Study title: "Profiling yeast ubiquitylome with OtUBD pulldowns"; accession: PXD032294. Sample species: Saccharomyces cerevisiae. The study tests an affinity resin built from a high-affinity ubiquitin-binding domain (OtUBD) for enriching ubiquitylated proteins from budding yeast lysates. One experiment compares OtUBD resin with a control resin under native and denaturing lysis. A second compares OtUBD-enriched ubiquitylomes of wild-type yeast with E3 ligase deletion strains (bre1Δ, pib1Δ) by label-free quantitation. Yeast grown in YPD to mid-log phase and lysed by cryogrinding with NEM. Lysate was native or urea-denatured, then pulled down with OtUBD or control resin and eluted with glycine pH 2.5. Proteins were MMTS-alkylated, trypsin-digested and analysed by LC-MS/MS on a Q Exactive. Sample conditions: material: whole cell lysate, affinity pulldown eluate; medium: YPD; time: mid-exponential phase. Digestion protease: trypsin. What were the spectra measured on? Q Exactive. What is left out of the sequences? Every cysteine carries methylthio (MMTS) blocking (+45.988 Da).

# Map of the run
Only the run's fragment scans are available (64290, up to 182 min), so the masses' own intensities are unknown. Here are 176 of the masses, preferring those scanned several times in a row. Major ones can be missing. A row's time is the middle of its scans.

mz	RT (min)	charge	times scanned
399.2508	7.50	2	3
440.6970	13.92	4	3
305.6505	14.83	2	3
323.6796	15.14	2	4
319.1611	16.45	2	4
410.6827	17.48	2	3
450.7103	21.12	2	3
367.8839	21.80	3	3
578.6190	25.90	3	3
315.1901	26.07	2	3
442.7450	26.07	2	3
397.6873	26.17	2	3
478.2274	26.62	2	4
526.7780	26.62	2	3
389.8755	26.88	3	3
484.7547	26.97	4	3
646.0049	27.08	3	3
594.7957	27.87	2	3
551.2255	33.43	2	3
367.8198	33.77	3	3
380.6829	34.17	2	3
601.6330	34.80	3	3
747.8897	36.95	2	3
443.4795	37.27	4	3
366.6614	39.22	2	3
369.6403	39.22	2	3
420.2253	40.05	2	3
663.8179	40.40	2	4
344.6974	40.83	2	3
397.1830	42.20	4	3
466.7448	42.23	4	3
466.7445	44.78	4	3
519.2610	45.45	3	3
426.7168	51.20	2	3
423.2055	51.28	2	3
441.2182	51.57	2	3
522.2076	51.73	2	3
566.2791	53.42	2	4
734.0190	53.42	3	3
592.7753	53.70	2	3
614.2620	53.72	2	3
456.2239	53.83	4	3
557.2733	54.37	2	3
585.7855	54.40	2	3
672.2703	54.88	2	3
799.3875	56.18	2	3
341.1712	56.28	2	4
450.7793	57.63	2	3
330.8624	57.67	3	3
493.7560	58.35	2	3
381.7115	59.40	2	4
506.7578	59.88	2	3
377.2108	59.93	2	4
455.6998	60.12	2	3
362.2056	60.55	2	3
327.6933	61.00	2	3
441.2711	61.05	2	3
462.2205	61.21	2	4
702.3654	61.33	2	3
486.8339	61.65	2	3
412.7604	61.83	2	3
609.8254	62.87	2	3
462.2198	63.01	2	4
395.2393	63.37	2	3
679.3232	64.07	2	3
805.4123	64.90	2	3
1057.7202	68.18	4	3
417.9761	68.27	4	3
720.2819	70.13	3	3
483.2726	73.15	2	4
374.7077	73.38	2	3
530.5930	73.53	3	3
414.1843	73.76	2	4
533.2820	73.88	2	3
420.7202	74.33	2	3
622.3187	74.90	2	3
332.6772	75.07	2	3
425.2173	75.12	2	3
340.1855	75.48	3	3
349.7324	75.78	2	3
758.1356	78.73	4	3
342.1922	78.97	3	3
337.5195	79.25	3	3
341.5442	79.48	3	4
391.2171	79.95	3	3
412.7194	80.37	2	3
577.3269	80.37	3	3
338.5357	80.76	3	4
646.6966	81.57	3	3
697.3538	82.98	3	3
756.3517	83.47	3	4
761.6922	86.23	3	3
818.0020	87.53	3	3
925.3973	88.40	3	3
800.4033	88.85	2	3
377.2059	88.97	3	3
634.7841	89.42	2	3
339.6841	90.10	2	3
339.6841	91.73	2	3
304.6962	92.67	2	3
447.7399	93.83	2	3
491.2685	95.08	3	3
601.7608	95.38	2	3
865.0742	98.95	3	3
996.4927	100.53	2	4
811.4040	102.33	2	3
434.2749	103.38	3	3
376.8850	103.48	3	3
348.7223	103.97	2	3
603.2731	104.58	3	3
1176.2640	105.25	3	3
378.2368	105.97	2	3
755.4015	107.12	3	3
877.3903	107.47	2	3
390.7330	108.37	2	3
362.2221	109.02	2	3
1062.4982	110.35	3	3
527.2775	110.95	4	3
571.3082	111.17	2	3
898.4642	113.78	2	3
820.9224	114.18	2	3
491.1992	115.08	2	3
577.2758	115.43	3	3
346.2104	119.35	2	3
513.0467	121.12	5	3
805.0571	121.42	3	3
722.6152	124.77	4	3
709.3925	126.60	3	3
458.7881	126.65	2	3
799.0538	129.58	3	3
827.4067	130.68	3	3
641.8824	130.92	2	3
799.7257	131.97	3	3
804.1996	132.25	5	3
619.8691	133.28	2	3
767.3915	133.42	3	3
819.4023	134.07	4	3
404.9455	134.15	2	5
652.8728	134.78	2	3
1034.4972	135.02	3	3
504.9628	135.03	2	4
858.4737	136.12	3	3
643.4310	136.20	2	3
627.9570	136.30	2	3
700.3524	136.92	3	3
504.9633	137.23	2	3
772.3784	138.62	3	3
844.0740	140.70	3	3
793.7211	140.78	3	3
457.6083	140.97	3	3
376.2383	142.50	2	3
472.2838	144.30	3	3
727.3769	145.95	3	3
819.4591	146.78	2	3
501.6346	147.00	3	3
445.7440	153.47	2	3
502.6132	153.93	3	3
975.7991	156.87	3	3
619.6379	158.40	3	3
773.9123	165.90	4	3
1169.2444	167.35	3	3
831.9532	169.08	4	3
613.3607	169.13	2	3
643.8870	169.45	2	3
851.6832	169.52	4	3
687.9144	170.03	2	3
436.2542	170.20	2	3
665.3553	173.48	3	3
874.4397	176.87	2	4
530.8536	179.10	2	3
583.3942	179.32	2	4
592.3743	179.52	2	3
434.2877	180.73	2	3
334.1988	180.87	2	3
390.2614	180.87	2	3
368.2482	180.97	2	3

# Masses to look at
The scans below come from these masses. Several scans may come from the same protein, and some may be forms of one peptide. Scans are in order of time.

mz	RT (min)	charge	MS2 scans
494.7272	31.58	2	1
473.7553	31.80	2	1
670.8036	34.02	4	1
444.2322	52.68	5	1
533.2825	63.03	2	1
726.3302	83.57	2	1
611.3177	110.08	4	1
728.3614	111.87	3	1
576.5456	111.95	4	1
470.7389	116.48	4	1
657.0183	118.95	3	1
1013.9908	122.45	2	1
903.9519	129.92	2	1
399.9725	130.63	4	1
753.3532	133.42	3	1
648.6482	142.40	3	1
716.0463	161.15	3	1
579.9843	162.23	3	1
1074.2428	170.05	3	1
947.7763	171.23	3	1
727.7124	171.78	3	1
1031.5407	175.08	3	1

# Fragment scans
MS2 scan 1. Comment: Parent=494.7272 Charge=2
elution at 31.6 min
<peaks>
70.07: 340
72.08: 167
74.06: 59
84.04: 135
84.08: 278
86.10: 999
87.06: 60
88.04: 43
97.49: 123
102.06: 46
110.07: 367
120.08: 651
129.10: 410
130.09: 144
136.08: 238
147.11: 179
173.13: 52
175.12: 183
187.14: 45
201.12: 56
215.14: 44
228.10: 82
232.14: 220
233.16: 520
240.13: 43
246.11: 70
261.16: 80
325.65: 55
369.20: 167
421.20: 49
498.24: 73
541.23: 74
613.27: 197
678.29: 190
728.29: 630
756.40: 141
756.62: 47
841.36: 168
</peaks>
Matched peaks: y1 (175.12) | y2 (232.14) | y3 (369.20) | y4 (498.24) | y5 (613.27) | y6 (728.29) | y7++ (421.20) | b2 (261.16) | a2 (233.16) | imm(E-H2O) (84.04) | imm(L/I) (86.10) | imm(D) (88.04) | imm(E) (102.06) | imm(H) (110.07) | imm(F) (120.08)
Call: FIDDEHGR (99%)
From: Histone-lysine N-methyltransferase SET5 (SET5, P38890)

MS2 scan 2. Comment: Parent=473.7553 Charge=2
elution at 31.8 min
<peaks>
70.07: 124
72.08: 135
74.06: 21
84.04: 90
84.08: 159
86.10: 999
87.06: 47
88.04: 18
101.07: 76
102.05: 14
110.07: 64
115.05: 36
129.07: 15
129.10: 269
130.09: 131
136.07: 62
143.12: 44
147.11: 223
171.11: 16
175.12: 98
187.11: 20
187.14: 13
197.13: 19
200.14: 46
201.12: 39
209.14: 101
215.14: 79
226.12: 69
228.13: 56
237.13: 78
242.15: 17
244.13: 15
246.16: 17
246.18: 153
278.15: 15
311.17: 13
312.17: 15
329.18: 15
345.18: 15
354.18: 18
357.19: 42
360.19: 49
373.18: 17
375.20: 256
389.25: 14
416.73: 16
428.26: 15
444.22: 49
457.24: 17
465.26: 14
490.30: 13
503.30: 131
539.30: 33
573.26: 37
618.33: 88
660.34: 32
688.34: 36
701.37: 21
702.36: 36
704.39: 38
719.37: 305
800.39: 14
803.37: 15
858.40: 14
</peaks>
Matched peaks: y1 (147.11) | y2 (278.15) | y3 (375.20) | y4 (503.30) | y5 (618.33) | y6 (719.37) | y6++ (360.19) | y7++ (416.73) | b2 (115.05) | b3 (228.13) | b4 (329.18) | b8 (800.39) | y1-H2O (129.10) | y1-NH3 (130.09) | y3-H2O (357.19) | y6-H2O (701.37) | b4-H2O (311.17) | a2 (87.06) | a3 (200.14) | internal GI-CO (143.12) | internal GI (171.11) | internal IT-CO (187.14) | internal IT-H2O (197.13) | internal IT (215.14) | internal DK (244.13) | internal TDK (345.18) | imm(P) (70.07) | imm(T) (74.06) | imm(K-NH3) (84.08) | imm(L/I) (86.10) | imm(D) (88.04)
Call: GGITDKPMK (99%)
From: Tricalbin-3 (TCB3, Q03640)

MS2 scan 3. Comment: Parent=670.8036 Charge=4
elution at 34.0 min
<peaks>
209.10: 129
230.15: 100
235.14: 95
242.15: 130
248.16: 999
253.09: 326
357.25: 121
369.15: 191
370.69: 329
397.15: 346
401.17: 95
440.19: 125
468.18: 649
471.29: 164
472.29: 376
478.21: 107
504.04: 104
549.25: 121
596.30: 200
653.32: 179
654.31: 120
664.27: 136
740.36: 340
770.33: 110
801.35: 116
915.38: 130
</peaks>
Matched peaks: y2 (248.16) | y4 (478.21) | y5 (549.25) | y6 (664.27) | y7 (801.35) | y7++ (401.17) | y8 (915.38) | b4 (397.15) | b5 (468.18) | b14++ (770.33) | y2-H2O (230.15) | a4 (369.15) | a5 (440.19) | internal HA (209.10) | internal QL (242.15) | internal DH (253.09)
Call: GSDHAPSGHHQYHQLINHDAN(+0.98)DTK (85%)
From: Tricalbin-3 (TCB3, Q03640)

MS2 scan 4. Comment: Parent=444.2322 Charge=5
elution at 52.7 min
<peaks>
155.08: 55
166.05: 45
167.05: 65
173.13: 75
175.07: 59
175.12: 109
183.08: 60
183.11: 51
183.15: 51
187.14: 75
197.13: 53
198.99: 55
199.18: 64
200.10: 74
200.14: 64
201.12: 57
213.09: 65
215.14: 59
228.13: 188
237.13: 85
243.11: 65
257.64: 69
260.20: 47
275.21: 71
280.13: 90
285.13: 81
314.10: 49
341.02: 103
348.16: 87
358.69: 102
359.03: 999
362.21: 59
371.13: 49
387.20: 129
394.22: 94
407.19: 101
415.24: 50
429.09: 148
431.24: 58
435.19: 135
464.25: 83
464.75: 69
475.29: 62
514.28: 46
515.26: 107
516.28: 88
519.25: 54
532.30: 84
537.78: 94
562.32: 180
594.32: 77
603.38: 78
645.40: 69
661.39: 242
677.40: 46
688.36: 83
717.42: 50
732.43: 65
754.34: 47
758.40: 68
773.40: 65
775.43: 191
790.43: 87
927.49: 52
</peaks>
Matched peaks: y2 (275.21) | y5 (661.39) | y6 (790.43) | y7 (927.49) | y7++ (464.25) | y8++ (537.78) | y9++ (594.32) | y11++ (688.36) | b2 (200.10) | y6-NH3 (773.40) | b2-NH3 (183.08)
Call: AQVHPPPDSTLFHEEEKKK (90%)
From: Tricalbin-3 (TCB3, Q03640)

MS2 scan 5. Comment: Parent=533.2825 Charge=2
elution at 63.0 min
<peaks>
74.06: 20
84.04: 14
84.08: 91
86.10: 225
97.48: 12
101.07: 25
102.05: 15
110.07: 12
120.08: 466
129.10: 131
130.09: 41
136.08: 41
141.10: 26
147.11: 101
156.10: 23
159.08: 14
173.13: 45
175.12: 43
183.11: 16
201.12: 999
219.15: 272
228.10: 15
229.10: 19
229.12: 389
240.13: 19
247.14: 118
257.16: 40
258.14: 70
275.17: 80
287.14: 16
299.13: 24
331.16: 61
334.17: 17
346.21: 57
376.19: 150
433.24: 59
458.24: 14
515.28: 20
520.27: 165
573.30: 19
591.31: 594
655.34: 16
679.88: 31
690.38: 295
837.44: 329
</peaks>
Matched peaks: y1 (147.11) | y2 (275.17) | y3 (346.21) | y4 (433.24) | y5 (520.27) | y6 (591.31) | y7 (690.38) | y8 (837.44) | b2 (229.12) | b3 (376.19) | y1-H2O (129.10) | y1-NH3 (130.09) | y2-H2O (257.16) | y2-NH3 (258.14) | y6-H2O (573.30) | a2 (201.12) | internal AS (159.08) | internal FV-CO (219.15) | internal FV (247.14) | internal SAQ (287.14) | imm(Q-NH3) (84.04) | imm(K-NH3) (84.08) | imm(L/I) (86.10) | imm(Q) (101.07) | imm(F) (120.08)
Call: DIFVASSAQK (99%)
From: Tricalbin-3 (TCB3, Q03640)

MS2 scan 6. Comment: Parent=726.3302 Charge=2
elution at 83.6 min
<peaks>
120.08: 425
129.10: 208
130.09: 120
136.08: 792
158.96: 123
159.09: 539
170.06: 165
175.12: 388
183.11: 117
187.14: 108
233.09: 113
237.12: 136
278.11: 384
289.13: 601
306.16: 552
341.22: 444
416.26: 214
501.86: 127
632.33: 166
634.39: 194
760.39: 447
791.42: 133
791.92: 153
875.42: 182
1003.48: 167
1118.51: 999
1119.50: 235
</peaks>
Matched peaks: y1 (175.12) | y3 (416.26) | y5 (632.33) | y6 (760.39) | y7 (875.42) | y8 (1003.48) | y9 (1118.51) | a2 (306.16) | imm(F) (120.08) | imm(W) (159.09)
Call: WFDQDQSELQR (99%)
From: Peroxisomal protein PEX21 (PEX21, P50091)

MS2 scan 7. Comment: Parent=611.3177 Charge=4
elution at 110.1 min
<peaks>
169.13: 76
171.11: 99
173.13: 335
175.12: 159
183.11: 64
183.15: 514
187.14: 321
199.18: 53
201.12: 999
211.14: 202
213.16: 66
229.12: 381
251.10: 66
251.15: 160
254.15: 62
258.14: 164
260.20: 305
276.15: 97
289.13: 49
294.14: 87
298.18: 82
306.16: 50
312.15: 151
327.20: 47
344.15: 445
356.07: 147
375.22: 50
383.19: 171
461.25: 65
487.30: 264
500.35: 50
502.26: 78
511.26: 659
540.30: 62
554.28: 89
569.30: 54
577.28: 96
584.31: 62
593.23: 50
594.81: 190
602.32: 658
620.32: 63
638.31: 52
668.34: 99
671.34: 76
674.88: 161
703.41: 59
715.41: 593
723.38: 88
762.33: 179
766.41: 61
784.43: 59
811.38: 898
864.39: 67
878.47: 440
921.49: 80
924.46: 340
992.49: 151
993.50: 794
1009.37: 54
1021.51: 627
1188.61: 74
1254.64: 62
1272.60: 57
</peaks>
Matched peaks: y2 (276.15) | y5 (620.32) | y7 (864.39) | y8 (992.49) | y10 (1188.61) | y10++ (594.81) | y11++ (668.34) | b2 (171.11) | b5 (584.31) | b6 (671.34) | b7 (784.43) | b8 (921.49) | b8++ (461.25) | b9++ (554.28) | b10 (1254.64) | y2-H2O (258.14) | y5-H2O (602.32) | b7-H2O (766.41)
Call: GILHYSLHWFPVKEDKSEEK (99%)
From: Tricalbin-3 (TCB3, Q03640)

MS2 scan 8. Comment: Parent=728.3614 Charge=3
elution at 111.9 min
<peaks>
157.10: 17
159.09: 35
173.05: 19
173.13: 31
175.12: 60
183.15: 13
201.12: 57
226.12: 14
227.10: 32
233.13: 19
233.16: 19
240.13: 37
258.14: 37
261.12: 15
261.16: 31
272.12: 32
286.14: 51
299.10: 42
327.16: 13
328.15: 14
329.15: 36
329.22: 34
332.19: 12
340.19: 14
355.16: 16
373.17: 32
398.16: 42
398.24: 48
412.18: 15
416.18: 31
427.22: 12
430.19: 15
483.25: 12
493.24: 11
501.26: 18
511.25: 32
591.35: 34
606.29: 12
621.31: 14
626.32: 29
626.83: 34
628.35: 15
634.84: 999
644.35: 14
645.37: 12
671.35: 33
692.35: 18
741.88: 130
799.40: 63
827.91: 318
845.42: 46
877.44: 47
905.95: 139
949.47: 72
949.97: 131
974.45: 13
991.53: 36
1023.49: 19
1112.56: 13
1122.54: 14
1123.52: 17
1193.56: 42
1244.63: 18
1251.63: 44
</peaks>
Matched peaks: y1 (175.12) | y10++ (634.84) | y11++ (692.35) | y12++ (741.88) | y13++ (799.40) | y14++ (827.91) | y15++ (877.44) | y16++ (905.95) | y17++ (949.47) | b2 (173.05) | b3 (286.14) | b4 (373.17) | b5 (430.19) | y5-NH3 (628.35) | y8-NH3 (991.53) | y10-NH3 (1251.63) | y10-NH3++ (626.32) | b4-H2O (355.16) | b5-H2O (412.18) | b6-H2O (511.25) | a3 (258.14) | internal GV (157.10) | internal LS-CO (173.13) | internal LS (201.12) | internal PY-CO (233.13) | internal PY (261.12) | internal VGD (272.12) | internal GVGD (329.15) | y10-NH3++ isotope (626.83) | y17++ isotope (949.97)
Call: GDLSGVGDVDPYYTVSLNRR (99%)
From: Tricalbin-3 (TCB3, Q03640)

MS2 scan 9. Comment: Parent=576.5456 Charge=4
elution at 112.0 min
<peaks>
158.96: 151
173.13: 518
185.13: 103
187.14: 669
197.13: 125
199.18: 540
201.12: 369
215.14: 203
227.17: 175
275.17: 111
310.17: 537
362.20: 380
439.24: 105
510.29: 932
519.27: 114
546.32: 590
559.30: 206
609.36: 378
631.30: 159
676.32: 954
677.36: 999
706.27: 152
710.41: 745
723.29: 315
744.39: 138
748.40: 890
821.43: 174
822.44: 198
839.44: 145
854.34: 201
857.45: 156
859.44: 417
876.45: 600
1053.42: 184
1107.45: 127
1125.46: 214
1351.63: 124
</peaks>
Matched peaks: y2 (310.17) | y4 (510.29) | y5 (609.36) | y6 (710.41) | y7 (839.44) | b2 (227.17) | b6 (744.39) | b7 (857.45) | b11 (1351.63) | b11++ (676.32) | y7-H2O (821.43) | y7-NH3 (822.44) | a2 (199.18)
Call: ILNEHHLYDTDLETVSLYK (99%)
From: Histone-lysine N-methyltransferase SET5 (SET5, P38890)

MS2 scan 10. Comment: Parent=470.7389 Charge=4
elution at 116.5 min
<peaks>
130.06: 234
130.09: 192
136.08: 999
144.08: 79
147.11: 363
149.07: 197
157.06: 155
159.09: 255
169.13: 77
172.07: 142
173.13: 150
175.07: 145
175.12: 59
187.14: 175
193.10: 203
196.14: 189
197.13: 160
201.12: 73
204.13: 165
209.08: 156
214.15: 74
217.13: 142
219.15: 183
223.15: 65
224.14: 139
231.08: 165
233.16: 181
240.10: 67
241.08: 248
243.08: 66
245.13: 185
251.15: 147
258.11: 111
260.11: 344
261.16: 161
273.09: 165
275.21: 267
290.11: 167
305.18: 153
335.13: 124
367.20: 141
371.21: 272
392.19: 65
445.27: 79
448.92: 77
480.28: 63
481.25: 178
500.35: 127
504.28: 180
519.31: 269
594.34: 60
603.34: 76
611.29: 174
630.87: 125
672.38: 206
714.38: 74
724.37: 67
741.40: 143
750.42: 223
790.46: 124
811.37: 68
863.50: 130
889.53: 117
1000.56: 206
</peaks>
Matched peaks: y1 (147.11) | y2 (275.21) | y4 (504.28) | y5 (603.34) | y6 (750.42) | y7 (863.50) | y8 (1000.56) | y11++ (672.38) | b2 (172.07) | b3 (335.13) | y1-NH3 (130.09) | y6-NH3++ (367.20) | a2 (144.08) | internal PFVH (481.25) | internal PFVHI (594.34) | imm(Y) (136.08)
Call: NGYSDPFVHIFVNDKK (99%)
From: Tricalbin-3 (TCB3, Q03640)

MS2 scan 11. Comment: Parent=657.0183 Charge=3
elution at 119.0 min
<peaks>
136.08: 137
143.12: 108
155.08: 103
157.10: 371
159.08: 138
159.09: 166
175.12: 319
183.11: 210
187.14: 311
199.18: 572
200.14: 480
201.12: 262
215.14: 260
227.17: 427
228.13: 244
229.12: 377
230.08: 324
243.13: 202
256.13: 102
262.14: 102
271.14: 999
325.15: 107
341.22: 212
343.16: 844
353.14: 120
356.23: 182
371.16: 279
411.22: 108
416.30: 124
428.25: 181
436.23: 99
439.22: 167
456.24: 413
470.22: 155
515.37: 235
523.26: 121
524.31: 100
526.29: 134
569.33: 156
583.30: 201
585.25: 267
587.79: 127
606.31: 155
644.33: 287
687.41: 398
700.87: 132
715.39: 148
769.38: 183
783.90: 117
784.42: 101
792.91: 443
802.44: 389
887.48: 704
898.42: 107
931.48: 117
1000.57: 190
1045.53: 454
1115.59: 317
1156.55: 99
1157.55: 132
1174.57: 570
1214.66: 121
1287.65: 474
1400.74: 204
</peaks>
Matched peaks: y2 (262.14) | y6 (715.39) | b7 (784.42) | a2 (143.12) | imm(Y) (136.08) | imm(W) (159.09)
Call: GILHYSLHWFPVKEDK (60%)
From: Tricalbin-3 (TCB3, Q03640), if the peptide is right

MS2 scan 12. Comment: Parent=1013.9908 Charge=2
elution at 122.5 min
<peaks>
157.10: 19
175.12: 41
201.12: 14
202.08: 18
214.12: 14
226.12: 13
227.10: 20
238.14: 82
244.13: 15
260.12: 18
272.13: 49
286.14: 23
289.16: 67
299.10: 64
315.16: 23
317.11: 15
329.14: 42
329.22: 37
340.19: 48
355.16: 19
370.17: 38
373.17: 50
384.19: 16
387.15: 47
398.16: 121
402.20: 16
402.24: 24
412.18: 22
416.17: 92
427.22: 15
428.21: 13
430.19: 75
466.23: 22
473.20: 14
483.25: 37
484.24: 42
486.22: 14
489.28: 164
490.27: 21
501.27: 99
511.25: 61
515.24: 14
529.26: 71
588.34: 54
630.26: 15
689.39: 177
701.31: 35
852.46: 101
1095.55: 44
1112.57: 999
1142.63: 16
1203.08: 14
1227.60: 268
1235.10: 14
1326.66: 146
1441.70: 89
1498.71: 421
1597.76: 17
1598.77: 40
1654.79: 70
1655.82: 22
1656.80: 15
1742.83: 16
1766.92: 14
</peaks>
Compared with scan 8, the neutral mass is about 156.10 Da lighter. The peaks in common include that scan's b3, b4, b5 and y1.
Matched peaks: y1 (175.12) | y2 (289.16) | y3 (402.24) | y4 (489.28) | y5 (588.34) | y6 (689.39) | y7 (852.46) | y9 (1112.57) | y10 (1227.60) | y11 (1326.66) | y12 (1441.70) | y13 (1498.71) | y15 (1654.79) | b3 (286.14) | b4 (373.17) | b5 (430.19) | b6 (529.26) | b8 (701.31) | y9-NH3 (1095.55) | b4-H2O (355.16) | b5-H2O (412.18) | b6-H2O (511.25) | a5 (402.20) | a6 (501.27) | internal GV (157.10) | internal LS (201.12) | internal GVG (214.12) | internal SGV-H2O (226.12) | internal SGV (244.13) | internal VGD (272.13) | internal SLN (315.16) | internal GVGD (329.14) | internal GDVD (387.15)
Call: GDLSGVGDVDPYYTVSLNR (99%)
From: Tricalbin-3 (TCB3, Q03640)

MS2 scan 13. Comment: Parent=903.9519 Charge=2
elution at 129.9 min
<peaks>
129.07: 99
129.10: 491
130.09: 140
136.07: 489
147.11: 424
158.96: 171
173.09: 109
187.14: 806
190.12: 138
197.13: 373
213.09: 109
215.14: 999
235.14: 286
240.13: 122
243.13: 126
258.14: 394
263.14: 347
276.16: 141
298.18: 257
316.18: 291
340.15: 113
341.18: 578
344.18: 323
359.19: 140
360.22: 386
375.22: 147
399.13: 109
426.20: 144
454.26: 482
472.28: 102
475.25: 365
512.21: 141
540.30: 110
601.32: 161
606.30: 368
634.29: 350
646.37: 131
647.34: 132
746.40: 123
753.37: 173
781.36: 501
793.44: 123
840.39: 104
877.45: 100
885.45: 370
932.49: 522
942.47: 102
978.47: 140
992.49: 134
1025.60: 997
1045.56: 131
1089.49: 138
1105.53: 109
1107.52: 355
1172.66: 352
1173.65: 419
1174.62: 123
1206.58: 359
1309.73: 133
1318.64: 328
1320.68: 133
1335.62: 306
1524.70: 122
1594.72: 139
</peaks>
Matched peaks: y1 (147.11) | y3 (360.22) | y6 (647.34) | y7 (746.40) | y8 (932.49) | y9 (1045.56) | y11 (1320.68) | b6 (634.29) | b12 (1318.64) | y1-NH3 (130.09) | a2 (129.10) | a3 (258.14)
Call: VGENSFQIWVASENVK (99%)
From: Probable dipeptidyl peptidase 3 (YOL057W, Q08225)

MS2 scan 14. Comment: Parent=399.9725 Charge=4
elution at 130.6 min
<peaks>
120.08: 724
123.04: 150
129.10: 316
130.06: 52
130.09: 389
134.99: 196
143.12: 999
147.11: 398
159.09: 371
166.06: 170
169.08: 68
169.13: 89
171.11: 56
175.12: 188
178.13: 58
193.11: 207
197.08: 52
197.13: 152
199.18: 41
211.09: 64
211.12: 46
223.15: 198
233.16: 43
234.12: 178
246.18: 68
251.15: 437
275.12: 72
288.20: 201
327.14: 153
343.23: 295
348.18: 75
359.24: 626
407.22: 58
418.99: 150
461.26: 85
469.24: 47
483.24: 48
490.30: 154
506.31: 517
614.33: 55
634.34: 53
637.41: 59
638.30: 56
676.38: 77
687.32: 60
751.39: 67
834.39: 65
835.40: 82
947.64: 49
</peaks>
Matched peaks: y1 (147.11) | y2 (246.18) | y3 (343.23) | y4 (490.30) | y5 (676.38) | y6++ (407.22) | b2 (171.11) | y1-H2O (129.10) | y1-NH3 (130.09) | a2 (143.12) | internal PV-CO (169.13) | internal PV (197.13) | internal LH-CO (223.15) | internal LH (251.15) | imm(F) (120.08) | imm(W) (159.09)
Call: GILHYSLHWFPVK (99%)
From: Tricalbin-3 (TCB3, Q03640)

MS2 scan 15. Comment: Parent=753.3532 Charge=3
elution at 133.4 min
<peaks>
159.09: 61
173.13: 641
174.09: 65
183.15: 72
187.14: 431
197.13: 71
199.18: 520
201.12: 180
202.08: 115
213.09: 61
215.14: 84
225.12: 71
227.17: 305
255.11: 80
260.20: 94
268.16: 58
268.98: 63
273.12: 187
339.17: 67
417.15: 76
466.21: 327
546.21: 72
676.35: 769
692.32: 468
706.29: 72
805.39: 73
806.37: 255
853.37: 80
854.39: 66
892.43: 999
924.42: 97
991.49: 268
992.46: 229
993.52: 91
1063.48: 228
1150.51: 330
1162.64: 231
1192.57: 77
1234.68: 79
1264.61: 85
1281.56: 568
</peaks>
Matched peaks: y2 (260.20) | y4 (466.21) | y6 (676.35) | y7 (805.39) | y8 (892.43) | y9 (991.49) | y11 (1192.57) | b2 (201.12) | b7 (706.29) | b8 (853.37) | b9 (924.42) | a2 (173.13) | internal NS-CO (174.09) | internal NS (202.08) | internal ANS-H2O (255.11) | internal PIG (268.16) | internal ANS (273.12)
Call: SIEM(+15.99)TGAFAAANSVSEPIGCIK (99%)
From: Tricalbin-3 (TCB3, Q03640)

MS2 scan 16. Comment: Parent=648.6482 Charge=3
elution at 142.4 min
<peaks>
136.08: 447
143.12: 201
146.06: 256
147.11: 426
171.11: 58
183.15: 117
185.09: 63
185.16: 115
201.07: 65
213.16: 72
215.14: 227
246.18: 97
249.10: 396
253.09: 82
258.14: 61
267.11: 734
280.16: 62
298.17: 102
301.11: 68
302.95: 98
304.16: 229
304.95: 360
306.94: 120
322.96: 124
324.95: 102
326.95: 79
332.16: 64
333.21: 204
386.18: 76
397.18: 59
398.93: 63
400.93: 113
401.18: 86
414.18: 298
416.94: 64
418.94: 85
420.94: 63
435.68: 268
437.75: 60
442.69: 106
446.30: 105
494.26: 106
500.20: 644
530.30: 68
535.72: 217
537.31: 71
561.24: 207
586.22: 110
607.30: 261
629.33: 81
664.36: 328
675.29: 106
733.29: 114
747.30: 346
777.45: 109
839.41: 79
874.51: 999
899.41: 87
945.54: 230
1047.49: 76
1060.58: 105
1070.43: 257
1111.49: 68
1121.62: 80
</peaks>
Matched peaks: y1 (147.11) | y2 (246.18) | y3 (333.21) | y4 (446.30) | y6 (664.36) | y7 (777.45) | y8 (874.51) | y8++ (437.75) | y9 (945.54) | y10 (1060.58) | y15++ (839.41) | b2 (267.11) | b3 (414.18) | b4 (561.24) | b6 (747.30) | b7++ (442.69) | b8++ (500.20) | b9 (1070.43) | b9++ (535.72) | b16++ (899.41) | y4-NH3++ (215.14) | y5-H2O++ (280.16) | b2-H2O (249.10) | b12-H2O++ (675.29) | a3 (386.18) | internal DH (253.09) | internal PLS (298.17) | internal LSM (332.16) | internal PLSMLS (629.33)
Call: (+42.01)-SHFFADHDAPLSMLSVK (99%)
From: Probable dipeptidyl peptidase 3 (YOL057W, Q08225)

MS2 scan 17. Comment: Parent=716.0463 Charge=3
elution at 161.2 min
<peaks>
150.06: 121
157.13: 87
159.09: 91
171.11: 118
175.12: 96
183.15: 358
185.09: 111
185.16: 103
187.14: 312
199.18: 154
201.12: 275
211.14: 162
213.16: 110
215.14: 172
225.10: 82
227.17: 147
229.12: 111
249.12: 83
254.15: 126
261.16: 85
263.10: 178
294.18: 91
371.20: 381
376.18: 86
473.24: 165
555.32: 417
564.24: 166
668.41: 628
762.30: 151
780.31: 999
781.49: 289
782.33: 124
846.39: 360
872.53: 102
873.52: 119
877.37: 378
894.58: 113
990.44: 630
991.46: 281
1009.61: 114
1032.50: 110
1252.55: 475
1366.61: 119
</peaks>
Matched peaks: y3 (371.20) | y5 (555.32) | y6 (668.41) | y7 (781.49) | y8 (894.58) | y9 (1009.61) | b5 (564.24) | b7 (780.31) | b8 (877.37) | b9 (990.44) | b11 (1252.55) | b7-H2O (762.30) | internal PI-CO (183.15) | internal LI-CO (199.18) | internal DL-CO (201.12) | internal PI (211.14) | internal SH (225.10) | internal LI (227.17) | internal DL (229.12) | internal IF (261.16) | internal FD (263.10) | internal IFD (376.18) | internal PIFD (473.24)
Call: (-17.03)-QVSHESEPIFDLILAIHSK (99%)
From: Probable dipeptidyl peptidase 3 (YOL057W, Q08225)

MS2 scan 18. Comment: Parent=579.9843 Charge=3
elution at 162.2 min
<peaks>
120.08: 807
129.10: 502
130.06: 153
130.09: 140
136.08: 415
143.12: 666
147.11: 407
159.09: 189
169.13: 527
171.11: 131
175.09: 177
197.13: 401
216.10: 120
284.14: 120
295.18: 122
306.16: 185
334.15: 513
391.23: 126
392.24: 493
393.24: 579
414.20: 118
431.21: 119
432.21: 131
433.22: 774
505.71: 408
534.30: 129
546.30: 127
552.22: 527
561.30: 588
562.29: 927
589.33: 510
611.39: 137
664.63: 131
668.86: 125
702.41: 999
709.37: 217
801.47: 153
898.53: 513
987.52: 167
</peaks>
Matched peaks: y1 (147.11) | y5 (589.33) | y6 (702.41) | y7 (801.47) | y8 (898.53) | b2 (334.15) | b3 (433.22) | b4 (546.30) | b5 (709.37) | y1-H2O (129.10) | y1-NH3 (130.09) | y7-H2O++ (392.24) | a2 (306.16) | internal PV-CO (169.13) | internal PV (197.13) | internal SQ (216.10) | imm(F) (120.08) | imm(Y) (136.08) | imm(W) (159.09)
Call: FWVIYMPVLSQQVK (99%)
From: Tricalbin-3 (TCB3, Q03640)

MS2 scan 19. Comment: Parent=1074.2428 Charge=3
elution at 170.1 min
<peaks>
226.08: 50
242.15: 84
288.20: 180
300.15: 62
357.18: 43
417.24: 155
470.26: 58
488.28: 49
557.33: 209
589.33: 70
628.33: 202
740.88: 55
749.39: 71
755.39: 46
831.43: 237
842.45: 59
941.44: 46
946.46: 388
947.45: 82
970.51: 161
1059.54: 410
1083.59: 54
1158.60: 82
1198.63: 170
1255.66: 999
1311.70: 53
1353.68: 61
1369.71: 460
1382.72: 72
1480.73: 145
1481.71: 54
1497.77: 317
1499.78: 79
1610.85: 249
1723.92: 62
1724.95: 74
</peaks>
Matched peaks: y2 (288.20) | y3 (417.24) | y4 (488.28) | y5 (589.33) | y7 (831.43) | y8 (946.46) | y9 (1059.54) | y10 (1158.60) | y11 (1255.66) | y11++ (628.33) | y12 (1369.71) | b5 (557.33) | b8 (842.45) | b9 (970.51) | b10 (1083.59) | b11 (1198.63) | b12 (1311.70) | b14 (1497.77) | b14++ (749.39) | b15 (1610.85) | b16 (1723.92) | b14-NH3 (1480.73) | b14-NH3++ (740.88) | internal LQ (242.15) | internal DLA (300.15) | internal DLQ (357.18) | internal DLQL (470.26)
Call: KDTVIGDLQLDLADLLQNPVLDNQTAELR (99%)
From: Tricalbin-3 (TCB3, Q03640)

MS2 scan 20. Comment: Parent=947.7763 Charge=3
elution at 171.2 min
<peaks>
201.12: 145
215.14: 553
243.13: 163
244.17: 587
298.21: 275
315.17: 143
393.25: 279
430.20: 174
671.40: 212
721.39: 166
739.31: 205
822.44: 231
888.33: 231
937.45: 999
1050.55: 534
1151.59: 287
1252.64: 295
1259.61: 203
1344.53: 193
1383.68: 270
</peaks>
Matched peaks: y3 (393.25) | y6 (721.39) | y7 (822.44) | y8 (937.45) | y9 (1050.55) | y10 (1151.59) | y11 (1252.64) | y12 (1383.68) | b3 (298.21) | b6 (739.31) | internal SL (201.12) | internal TL (215.14)
Call: ALICEYSSSLDDIMTTLDTAQEFVK at M+2 (90%)
From: Tricalbin-3 (TCB3, Q03640)

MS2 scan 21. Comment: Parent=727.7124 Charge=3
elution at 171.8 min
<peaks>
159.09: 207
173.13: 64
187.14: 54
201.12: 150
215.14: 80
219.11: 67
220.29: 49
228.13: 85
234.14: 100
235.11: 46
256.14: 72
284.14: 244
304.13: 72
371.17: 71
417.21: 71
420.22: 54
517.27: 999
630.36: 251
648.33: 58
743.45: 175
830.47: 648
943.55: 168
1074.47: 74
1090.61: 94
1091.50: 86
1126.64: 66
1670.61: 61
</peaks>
Matched peaks: y2 (234.14) | y3 (420.22) | y4 (517.27) | y5 (630.36) | y6 (743.45) | y7 (830.47) | y8 (943.55) | y9 (1090.61) | b2 (235.11) | b6 (648.33) | b10 (1091.50) | b3-H2O (304.13) | b4-H2O (417.21) | b10-NH3 (1074.47) | internal SL-CO (173.13) | internal SL (201.12) | internal PW-CO (256.14) | internal PW (284.14) | internal PWS (371.17) | imm(W) (159.09)
Call: FSSLVNNAEEFISLLPWSK (99%)
From: Probable dipeptidyl peptidase 3 (YOL057W, Q08225)

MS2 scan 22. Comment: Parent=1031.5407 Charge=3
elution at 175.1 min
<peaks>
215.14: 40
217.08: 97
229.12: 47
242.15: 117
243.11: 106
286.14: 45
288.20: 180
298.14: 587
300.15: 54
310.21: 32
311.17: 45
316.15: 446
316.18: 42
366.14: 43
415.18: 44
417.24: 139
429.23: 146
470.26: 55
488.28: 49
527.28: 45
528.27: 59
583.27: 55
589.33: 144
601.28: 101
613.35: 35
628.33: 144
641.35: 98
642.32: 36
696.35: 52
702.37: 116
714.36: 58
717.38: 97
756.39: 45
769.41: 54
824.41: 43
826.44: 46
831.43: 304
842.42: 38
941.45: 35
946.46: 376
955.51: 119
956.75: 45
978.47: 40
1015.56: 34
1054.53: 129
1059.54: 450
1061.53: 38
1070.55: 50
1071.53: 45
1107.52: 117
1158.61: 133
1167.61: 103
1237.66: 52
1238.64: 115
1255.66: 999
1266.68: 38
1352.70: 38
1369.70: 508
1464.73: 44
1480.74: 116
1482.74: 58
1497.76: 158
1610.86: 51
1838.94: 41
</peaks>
Compared with scan 19, the neutral mass is about 128.11 Da lighter. Recurring here: that scan's y4, y5, y7, y8, y9, y10, y11 and y11++. Shifted by that mass: that scan's b8 to 714.36 (b7 here).
Matched peaks: y2 (288.20) | y3 (417.24) | y4 (488.28) | y5 (589.33) | y6 (717.38) | y7 (831.43) | y8 (946.46) | y9 (1059.54) | y10 (1158.61) | y11 (1255.66) | y11++ (628.33) | y13 (1497.76) | y14 (1610.86) | y16 (1838.94) | b2 (217.08) | b3 (316.15) | b4 (429.23) | b6 (601.28) | b7 (714.36) | b8 (842.42) | b9 (955.51) | y11-H2O (1237.66) | y11-NH3 (1238.64) | y13-NH3 (1480.74) | b3-H2O (298.14) | b6-H2O (583.27) | b7-H2O (696.35) | b8-H2O (824.41) | internal DL (229.12) | internal LQ (242.15) | internal QN (243.11) | internal IGD (286.14) | internal DLA (300.15) | internal PVL (310.21) | internal NPV (311.17) | internal DLAD (415.18) | internal DLQL (470.26)
Call: DTVIGDLQLDLADLLQNPVLDNQTAELR (99%)
From: Tricalbin-3 (TCB3, Q03640)

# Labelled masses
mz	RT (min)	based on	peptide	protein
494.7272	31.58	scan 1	FIDDEHGR	SET5
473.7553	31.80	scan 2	GGITDKPMK	TCB3
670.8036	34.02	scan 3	GSDHAPSGHHQYHQLINHDAN(+0.98)DTK	TCB3
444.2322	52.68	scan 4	AQVHPPPDSTLFHEEEKKK	TCB3
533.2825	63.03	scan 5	DIFVASSAQK	TCB3
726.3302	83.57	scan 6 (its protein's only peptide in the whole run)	WFDQDQSELQR	PEX21 (rests on one peptide)
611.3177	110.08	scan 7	GILHYSLHWFPVKEDKSEEK	TCB3
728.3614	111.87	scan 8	GDLSGVGDVDPYYTVSLNRR	TCB3
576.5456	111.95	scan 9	ILNEHHLYDTDLETVSLYK	SET5
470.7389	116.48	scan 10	NGYSDPFVHIFVNDKK	TCB3
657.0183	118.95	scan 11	GILHYSLHWFPVKEDK (uncertain)	TCB3, if the peptide is right
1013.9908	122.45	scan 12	GDLSGVGDVDPYYTVSLNR	TCB3
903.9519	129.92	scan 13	VGENSFQIWVASENVK	YOL057W
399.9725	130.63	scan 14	GILHYSLHWFPVK	TCB3
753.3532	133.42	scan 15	SIEM(+15.99)TGAFAAANSVSEPIGCIK	TCB3
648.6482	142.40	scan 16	(+42.01)-SHFFADHDAPLSMLSVK	YOL057W
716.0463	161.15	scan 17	(-17.03)-QVSHESEPIFDLILAIHSK	YOL057W
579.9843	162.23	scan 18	FWVIYMPVLSQQVK	TCB3
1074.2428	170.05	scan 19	KDTVIGDLQLDLADLLQNPVLDNQTAELR	TCB3
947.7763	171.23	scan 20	ALICEYSSSLDDIMTTLDTAQEFVK at M+2	TCB3
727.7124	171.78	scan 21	FSSLVNNAEEFISLLPWSK	YOL057W
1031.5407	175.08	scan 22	DTVIGDLQLDLADLLQNPVLDNQTAELR	TCB3

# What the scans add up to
- Scans 1 and 9: 2 peptides of Histone-lysine N-methyltransferase SET5 (SET5, P38890). These scans cover residues 81-99 and 118-125 of its 526 residues.
- Scans 2, 3, 4, 5, 7, 8, 10, 12, 14, 15, 18, 19, 20 and 22: 14 peptides of Tricalbin-3 (TCB3, Q03640). These scans cover residues 6-24, 40-63, 91-100, 286-299, 572-600, 607-626, 741-765, 780-801, 811-830, 1152-1167 and 1262-1270 of its 1545 residues. Scan 11 may belong here too.
- Scans 13, 16, 17 and 21: 4 peptides of Probable dipeptidyl peptidase 3 (YOL057W, Q08225). These scans cover residues 2-18, 50-68, 217-232 and 352-370 of its 711 residues.